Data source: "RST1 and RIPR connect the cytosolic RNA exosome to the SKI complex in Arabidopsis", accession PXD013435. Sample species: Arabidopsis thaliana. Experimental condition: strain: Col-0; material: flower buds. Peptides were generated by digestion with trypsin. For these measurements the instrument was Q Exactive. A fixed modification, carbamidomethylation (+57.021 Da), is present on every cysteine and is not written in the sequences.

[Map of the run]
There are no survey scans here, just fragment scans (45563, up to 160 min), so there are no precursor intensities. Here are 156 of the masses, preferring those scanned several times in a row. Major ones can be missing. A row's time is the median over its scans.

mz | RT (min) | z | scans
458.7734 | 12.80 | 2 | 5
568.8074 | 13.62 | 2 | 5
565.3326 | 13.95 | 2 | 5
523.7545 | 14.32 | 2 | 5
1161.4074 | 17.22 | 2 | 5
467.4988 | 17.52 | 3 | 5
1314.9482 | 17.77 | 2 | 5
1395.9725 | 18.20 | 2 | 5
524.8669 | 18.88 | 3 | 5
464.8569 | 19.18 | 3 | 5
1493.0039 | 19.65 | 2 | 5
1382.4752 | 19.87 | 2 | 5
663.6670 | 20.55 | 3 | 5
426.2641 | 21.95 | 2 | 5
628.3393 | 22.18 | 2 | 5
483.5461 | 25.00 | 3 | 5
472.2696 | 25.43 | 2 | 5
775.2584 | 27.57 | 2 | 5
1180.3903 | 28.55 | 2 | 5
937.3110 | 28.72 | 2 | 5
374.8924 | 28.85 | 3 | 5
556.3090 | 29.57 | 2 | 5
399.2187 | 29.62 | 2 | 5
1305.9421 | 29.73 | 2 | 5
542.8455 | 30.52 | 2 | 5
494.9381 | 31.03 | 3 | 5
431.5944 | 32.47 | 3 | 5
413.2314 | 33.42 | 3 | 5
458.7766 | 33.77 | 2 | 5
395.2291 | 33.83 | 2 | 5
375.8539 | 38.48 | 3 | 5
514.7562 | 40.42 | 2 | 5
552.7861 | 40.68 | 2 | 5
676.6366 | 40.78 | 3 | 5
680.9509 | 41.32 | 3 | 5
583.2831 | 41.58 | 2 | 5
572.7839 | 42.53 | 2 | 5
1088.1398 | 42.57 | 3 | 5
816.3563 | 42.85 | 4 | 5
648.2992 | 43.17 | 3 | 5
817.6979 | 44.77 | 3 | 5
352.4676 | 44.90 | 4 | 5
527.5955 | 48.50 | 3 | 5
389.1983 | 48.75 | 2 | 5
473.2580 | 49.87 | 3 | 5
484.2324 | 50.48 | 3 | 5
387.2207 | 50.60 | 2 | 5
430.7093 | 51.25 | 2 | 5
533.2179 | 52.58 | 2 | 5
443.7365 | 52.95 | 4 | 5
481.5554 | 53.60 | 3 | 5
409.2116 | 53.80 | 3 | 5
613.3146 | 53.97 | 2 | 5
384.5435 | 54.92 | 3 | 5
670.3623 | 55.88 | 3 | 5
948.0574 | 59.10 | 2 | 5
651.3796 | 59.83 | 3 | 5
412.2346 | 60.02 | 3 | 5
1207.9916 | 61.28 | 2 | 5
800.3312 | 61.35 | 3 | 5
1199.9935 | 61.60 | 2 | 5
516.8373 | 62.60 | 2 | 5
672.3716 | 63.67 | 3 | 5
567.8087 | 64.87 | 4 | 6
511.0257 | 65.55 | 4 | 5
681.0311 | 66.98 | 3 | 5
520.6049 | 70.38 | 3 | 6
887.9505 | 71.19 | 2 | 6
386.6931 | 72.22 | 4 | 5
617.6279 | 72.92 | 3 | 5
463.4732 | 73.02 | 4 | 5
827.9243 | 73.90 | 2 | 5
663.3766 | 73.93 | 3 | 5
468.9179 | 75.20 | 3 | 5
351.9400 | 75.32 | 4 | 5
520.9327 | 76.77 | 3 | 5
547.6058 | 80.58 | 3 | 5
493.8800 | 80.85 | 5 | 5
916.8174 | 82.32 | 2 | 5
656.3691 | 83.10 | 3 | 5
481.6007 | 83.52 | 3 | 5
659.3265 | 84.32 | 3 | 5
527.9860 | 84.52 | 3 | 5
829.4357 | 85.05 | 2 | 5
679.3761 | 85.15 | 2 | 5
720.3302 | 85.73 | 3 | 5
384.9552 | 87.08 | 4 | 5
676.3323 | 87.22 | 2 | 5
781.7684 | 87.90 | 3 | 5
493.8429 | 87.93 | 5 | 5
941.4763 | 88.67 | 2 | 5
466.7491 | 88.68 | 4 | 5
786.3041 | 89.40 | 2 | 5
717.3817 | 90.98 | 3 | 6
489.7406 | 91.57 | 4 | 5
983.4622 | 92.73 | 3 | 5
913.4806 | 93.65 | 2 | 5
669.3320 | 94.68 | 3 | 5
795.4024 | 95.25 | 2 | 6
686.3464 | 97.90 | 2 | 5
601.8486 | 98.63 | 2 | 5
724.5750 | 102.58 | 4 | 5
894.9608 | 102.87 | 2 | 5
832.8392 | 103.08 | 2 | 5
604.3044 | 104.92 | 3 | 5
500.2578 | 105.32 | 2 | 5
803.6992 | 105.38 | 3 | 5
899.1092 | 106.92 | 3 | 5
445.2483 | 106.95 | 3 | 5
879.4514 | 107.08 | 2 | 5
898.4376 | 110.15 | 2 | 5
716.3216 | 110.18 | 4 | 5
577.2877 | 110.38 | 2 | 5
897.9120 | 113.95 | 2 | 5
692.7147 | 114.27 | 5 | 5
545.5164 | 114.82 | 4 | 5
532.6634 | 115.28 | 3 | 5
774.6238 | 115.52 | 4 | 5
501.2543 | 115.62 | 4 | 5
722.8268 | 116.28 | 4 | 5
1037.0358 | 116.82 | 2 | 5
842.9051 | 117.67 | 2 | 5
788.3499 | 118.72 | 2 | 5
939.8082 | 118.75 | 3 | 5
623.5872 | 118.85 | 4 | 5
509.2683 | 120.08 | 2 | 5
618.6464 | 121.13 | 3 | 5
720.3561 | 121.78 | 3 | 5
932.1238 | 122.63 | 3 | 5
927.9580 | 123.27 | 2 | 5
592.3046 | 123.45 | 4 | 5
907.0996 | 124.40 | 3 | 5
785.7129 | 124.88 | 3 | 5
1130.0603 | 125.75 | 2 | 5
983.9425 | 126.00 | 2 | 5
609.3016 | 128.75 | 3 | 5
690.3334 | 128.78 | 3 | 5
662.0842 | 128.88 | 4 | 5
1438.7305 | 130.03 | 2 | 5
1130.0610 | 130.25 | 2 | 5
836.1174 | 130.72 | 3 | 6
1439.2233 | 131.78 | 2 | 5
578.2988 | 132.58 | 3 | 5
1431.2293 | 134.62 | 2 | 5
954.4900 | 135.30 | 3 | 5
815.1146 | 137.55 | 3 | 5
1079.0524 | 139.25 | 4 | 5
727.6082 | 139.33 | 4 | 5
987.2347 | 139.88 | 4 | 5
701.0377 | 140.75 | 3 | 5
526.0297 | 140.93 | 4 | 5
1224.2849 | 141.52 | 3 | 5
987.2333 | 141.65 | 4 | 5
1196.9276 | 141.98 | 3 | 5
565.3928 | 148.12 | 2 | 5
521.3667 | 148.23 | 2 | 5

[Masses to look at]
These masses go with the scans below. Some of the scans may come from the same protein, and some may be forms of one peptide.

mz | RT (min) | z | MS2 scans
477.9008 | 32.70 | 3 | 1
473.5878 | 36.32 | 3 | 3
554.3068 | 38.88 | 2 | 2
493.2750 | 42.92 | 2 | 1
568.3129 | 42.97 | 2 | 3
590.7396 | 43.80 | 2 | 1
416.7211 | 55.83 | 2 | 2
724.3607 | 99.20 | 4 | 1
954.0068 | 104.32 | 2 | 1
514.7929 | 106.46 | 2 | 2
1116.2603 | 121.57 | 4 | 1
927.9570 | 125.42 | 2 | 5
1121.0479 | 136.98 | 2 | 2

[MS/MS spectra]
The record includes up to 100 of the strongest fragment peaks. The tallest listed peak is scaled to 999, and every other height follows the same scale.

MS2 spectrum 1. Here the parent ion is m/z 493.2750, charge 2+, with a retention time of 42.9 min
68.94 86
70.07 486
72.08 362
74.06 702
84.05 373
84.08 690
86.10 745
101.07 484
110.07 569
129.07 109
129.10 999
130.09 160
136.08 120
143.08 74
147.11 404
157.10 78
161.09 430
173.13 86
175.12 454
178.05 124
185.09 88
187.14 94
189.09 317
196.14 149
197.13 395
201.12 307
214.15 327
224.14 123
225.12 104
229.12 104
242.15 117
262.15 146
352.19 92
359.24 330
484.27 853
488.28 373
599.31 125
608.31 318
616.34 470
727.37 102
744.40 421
Top hit: QLQQEALR
Certainty: secure, 99%
Source protein: WEB family protein At2g40480 (At2g40480, Q5XVC7)
Marked peaks:
84.05	imm E-H2O
86.10	imm L/I
101.07	a1
175.12	y1
214.15	a2
224.14	b2-H2O
225.12	b2-NH3
242.15	b2
352.19	b3-H2O
359.24	y3
484.27	precursor-H2O^2+
488.28	y4
599.31	y5-NH3
616.34	y5
727.37	y6-NH3
744.40	y6

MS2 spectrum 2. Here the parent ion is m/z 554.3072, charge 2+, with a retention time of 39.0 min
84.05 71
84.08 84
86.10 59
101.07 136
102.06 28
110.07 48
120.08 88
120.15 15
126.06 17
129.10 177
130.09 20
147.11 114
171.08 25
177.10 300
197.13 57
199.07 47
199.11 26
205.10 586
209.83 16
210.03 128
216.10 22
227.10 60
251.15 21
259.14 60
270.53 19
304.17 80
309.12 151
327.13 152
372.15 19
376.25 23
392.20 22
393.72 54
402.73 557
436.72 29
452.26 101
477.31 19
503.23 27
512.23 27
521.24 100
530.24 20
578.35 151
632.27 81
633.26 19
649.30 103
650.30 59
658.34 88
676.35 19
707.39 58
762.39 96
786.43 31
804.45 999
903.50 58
Top hit: GFVPETTTKK
Certainty: secure, 99%
Source protein: Uncharacterized protein (AN1_LOCUS2794, A0A654EP11)
Marked peaks:
84.05	imm E-H2O
84.08	imm K-NH3
102.06	imm E
120.08	imm F
129.10	y1-H2O
130.09	y1-NH3
147.11	y1
177.10	a2
197.13	int. VP
199.11	int. PE-CO
205.10	b2
227.10	int. PE
304.17	b3
376.25	y3
393.72	y7-H2O^2+
402.73	y7^2+
452.26	y8^2+
477.31	y4
530.24	int. PETTT
578.35	y5
658.34	int. PETTTK
707.39	y6
786.43	y7-H2O
804.45	y7
903.50	y8
Apparently also in the isolation window: ESQIQENMK (2+), giving y3 392.20, y4 521.24, y5 649.30, y6 762.39

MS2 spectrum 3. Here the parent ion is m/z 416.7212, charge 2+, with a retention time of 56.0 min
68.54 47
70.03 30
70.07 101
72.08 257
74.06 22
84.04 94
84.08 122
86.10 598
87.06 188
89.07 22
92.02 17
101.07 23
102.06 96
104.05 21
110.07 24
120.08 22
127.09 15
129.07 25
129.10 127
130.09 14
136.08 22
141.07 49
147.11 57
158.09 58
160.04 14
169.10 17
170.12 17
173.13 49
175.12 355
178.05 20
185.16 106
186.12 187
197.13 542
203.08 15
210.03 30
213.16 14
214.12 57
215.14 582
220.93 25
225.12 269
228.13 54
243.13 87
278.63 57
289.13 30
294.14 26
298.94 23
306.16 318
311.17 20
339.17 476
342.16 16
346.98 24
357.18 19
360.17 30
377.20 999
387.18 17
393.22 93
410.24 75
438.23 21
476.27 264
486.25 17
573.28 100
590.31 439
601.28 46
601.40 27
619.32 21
Top hit: ELNVAMR
Certainty: secure, 99%
Source protein: Probable calcium-binding protein CML20 (CML20, O82659) (or a close relative)
Marked peaks:
72.08	imm V
84.04	imm E-H2O
86.10	imm L/I
87.06	imm N
102.06	a1
104.05	imm M
158.09	y1-NH3
175.12	y1
186.12	int. NV-CO
203.08	int. AM
214.12	int. NV
215.14	a2
225.12	b2-H2O
228.13	int. LN
243.13	b2
289.13	y2-NH3
306.16	y2
339.17	b3-H2O
357.18	b3
360.17	y3-NH3
377.20	y3
438.23	b4-H2O
476.27	y4
573.28	y5-NH3
590.31	y5

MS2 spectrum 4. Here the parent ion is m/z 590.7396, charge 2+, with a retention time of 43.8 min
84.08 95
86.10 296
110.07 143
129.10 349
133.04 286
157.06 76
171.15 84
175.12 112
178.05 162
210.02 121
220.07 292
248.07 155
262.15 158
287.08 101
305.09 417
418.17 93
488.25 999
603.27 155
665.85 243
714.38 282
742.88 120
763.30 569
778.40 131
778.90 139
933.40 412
Top hit: CSGLCDPESR
Certainty: secure, 99%
Source protein: Probable beta-1,3-galactosyltransferase 12 (B3GALT12, Q66GS2)
Marked peaks:
86.10	imm L/I
133.04	a1
175.12	y1
220.07	a2
248.07	b2
262.15	y2
287.08	b3-H2O
305.09	b3
418.17	b4
488.25	y4
603.27	y5
763.30	y6
933.40	y8

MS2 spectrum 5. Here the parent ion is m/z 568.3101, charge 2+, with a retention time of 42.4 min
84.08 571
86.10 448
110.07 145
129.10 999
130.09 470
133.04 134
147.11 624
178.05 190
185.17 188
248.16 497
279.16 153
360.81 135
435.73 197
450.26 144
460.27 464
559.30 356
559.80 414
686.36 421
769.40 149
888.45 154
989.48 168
Top hit: RGFVPETTTK
Certainty: probable, 90%
Source protein: Uncharacterized protein (AN1_LOCUS2794, A0A654EP11)
Marked peaks:
84.08	imm K-NH3
129.10	y1-H2O
130.09	y1-NH3
147.11	y1
248.16	y2
279.16	b5^2+
435.73	b8-H2O^2+
450.26	y4
460.27	b4
559.30	precursor-H2O^2+
559.80	precursor-NH3^2+
686.36	b6
769.40	b7-H2O
888.45	b8

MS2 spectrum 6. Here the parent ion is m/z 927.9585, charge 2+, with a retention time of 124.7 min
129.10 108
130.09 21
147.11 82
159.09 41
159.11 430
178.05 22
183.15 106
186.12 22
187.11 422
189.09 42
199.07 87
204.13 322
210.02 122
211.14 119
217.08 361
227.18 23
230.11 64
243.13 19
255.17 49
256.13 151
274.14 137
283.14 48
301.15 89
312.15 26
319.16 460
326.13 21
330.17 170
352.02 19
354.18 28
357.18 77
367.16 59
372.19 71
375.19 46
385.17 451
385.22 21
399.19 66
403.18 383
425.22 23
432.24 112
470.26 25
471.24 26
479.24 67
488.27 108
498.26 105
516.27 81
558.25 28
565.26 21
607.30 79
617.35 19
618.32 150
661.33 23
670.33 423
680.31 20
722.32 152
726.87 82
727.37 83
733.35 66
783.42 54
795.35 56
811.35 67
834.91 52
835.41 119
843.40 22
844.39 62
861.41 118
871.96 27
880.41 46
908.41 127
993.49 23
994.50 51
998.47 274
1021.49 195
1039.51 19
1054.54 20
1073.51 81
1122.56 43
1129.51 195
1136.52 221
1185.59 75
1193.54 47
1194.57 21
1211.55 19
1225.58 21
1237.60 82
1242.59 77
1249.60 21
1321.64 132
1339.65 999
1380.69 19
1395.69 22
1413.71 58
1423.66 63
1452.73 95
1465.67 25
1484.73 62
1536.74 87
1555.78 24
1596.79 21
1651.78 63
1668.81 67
Top hit: none found

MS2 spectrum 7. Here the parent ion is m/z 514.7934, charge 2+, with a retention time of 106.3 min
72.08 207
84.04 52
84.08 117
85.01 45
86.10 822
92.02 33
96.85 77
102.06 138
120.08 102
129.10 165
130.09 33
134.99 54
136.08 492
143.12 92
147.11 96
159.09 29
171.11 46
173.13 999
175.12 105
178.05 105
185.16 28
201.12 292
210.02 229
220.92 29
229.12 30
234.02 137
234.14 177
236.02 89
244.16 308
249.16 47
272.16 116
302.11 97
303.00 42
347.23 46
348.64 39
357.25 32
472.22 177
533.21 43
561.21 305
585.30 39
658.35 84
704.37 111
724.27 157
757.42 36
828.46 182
Top hit: SIAVWDIPK
Certainty: secure, 99%
Source protein: Probable beta-1,3-galactosyltransferase 12 (B3GALT12, Q66GS2) (or a close relative)
Marked peaks:
72.08	imm V
84.08	imm K-NH3
86.10	imm L/I
129.10	y1-H2O
130.09	y1-NH3
143.12	int. AV-CO
147.11	y1
159.09	imm W
171.11	int. AV
173.13	a2
201.12	b2
229.12	int. DI
244.16	y2
272.16	b3
302.11	int. WD
357.25	y3
472.22	int. AVWD
658.35	y5
757.42	y6
828.46	y7

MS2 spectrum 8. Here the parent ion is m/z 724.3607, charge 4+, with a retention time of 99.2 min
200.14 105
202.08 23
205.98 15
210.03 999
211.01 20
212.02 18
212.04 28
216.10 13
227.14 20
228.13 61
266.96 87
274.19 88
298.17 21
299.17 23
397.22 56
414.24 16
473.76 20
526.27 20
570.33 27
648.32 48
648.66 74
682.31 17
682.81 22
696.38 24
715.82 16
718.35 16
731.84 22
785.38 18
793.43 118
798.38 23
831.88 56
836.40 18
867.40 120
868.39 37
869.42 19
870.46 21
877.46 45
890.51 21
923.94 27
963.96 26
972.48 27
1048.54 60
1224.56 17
Top hit: (+42.01)-ALAEEQHQNYHVAEAIPGTPGIHDVR
Certainty: probable, 90%
Source protein: WEB family protein At2g40480 (At2g40480, Q5XVC7)
Marked peaks:
227.14	b2
274.19	y2
298.17	b3
397.22	y7^2+
526.27	y4
648.66	b17^3+
682.31	b11^2+
682.81	b11^2+ 13C
696.38	y6
731.84	b12^2+
793.43	y7
831.88	b14^2+
867.40	b15^2+
877.46	y8-NH3
923.94	b16^2+
963.96	b17-NH3^2+
972.48	b17^2+
1048.54	y10

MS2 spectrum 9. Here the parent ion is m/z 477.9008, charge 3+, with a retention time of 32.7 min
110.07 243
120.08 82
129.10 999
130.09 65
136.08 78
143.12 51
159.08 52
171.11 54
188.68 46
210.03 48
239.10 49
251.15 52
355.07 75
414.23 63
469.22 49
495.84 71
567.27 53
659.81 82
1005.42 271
Top hit: LGGAKPNMDENASK
Certainty: probable, 90%
Source protein: Inner membrane protein ALBINO3, chloroplastic (ALB3, Q8LBP4)
Marked peaks:
129.10	y1-H2O
130.09	y1-NH3
143.12	a2
171.11	b2
567.27	y10^2+
659.81	y13^2+
1005.42	y9

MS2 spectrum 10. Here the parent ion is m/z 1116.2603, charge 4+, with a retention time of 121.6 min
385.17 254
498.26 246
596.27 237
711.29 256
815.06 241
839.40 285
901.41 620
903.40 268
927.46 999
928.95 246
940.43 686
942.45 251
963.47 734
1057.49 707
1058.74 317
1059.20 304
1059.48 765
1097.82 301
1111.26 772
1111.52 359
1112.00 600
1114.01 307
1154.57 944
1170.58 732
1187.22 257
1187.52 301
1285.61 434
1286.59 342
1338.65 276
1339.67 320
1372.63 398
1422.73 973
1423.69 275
Top hit: unidentified

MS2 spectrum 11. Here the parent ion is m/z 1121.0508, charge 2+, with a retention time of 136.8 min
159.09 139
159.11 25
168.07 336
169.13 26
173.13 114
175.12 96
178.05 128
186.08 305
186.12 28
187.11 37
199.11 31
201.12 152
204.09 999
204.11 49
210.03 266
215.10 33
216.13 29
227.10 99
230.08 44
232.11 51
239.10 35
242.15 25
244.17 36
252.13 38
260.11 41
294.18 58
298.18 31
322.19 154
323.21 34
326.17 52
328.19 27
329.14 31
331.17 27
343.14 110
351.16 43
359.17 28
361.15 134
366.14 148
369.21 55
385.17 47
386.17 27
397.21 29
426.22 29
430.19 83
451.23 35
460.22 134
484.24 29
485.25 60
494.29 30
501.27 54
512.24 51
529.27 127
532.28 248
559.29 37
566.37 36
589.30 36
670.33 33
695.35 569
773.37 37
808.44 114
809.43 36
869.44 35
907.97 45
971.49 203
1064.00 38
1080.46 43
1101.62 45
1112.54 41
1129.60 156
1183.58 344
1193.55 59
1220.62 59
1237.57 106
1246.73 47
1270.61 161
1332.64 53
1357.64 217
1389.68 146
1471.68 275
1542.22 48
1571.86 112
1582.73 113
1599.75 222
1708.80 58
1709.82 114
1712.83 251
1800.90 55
Top hit: SLDNVLQNSSPDYLPFEFR
Certainty: secure, 99%
Source protein: Magnesium transporter MRS2-10 (MRS2-10, Q9SAH0)
Marked peaks:
173.13	a2
175.12	y1
201.12	b2
322.19	y2
329.14	int. DNV
386.17	int. NSSP
430.19	b4
451.23	y3
501.27	a5
512.24	b5-NH3
529.27	b5
695.35	y5
808.44	y6
1112.54	precursor-NH3^2+
1183.58	y9
1357.64	y11
1471.68	y12
1582.73	y13-NH3
1599.75	y13
1712.83	y14

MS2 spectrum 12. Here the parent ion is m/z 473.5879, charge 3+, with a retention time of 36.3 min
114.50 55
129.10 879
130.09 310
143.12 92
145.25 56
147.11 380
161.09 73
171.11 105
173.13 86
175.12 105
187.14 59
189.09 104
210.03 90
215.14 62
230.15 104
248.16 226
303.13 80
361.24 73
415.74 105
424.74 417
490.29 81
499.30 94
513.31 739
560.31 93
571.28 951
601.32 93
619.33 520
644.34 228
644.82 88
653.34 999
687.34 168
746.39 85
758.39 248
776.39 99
Top hit: IGERDTKEELTK
Certainty: secure, 99%
Source protein: Probable calcium-binding protein CML20 (CML20, O82659)
Marked peaks:
129.10	y1-H2O
130.09	y1-NH3
143.12	a2
147.11	y1
171.11	b2
187.14	int. LT-CO
215.14	int. LT
230.15	y2-H2O
248.16	y2
361.24	y3
415.74	y7-H2O^2+
424.74	y7^2+
490.29	y4
560.31	y9^2+
571.28	b5
601.32	y5-H2O
619.33	y5
644.82	y11-NH3^2+
653.34	y11^2+

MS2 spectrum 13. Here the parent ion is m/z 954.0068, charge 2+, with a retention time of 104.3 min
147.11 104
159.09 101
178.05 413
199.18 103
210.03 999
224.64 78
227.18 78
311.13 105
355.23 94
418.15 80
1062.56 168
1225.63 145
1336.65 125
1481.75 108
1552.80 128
Top hit: LLQAQQYSDTEAVTLVK
Certainty: probable, 90%
Source protein: Subtilisin-like protease SBT2.5 (SBT2.5, O64481)
Marked peaks:
147.11	y1
199.18	a2
227.18	b2
355.23	b3
1225.63	y11
1481.75	y13

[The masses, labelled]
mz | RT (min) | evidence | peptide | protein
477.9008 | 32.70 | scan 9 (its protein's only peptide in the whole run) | LGGAKPNMDENASK | ALB3 (rests on one peptide)
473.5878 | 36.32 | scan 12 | IGERDTKEELTK | CML20
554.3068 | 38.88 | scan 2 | GFVPETTTKK | Uncharacterized protein (A0A654EP11)
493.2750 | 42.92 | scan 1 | QLQQEALR | At2g40480
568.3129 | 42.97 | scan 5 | RGFVPETTTK | Uncharacterized protein (A0A654EP11)
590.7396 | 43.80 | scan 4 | CSGLCDPESR | B3GALT12
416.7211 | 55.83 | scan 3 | ELNVAMR | CML20 (or a close relative)
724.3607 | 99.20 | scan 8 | (+42.01)-ALAEEQHQNYHVAEAIPGTPGIHDVR | At2g40480
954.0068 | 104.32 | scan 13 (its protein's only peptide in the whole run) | LLQAQQYSDTEAVTLVK | SBT2.5 (rests on one peptide)
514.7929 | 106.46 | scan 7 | SIAVWDIPK | B3GALT12 (or a close relative)
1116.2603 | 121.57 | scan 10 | no label | -
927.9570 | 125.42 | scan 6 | no label | -
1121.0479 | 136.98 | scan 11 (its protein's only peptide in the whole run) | SLDNVLQNSSPDYLPFEFR | MRS2-10 (rests on one peptide)

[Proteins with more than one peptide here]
- Scans 1 and 8: 2 peptides of WEB family protein At2g40480 (At2g40480, Q5XVC7). These scans cover residues 2-27 and 137-144 of its 518 residues.
- Scans 2 and 5: 2 peptides of Uncharacterized protein (AN1_LOCUS2794, A0A654EP11). These scans cover residues 58-68 of its 104 residues.
- Scans 3 and 12: 2 peptides of Probable calcium-binding protein CML20 (CML20, O82659). These scans cover residues 47-53 and 92-103 of its 169 residues. 1 of the peptides could also come from a close relative.
- Scans 4 and 7: 2 peptides of Probable beta-1,3-galactosyltransferase 12 (B3GALT12, Q66GS2). These scans cover residues 330-348 of its 371 residues. 1 of the peptides could also come from a close relative.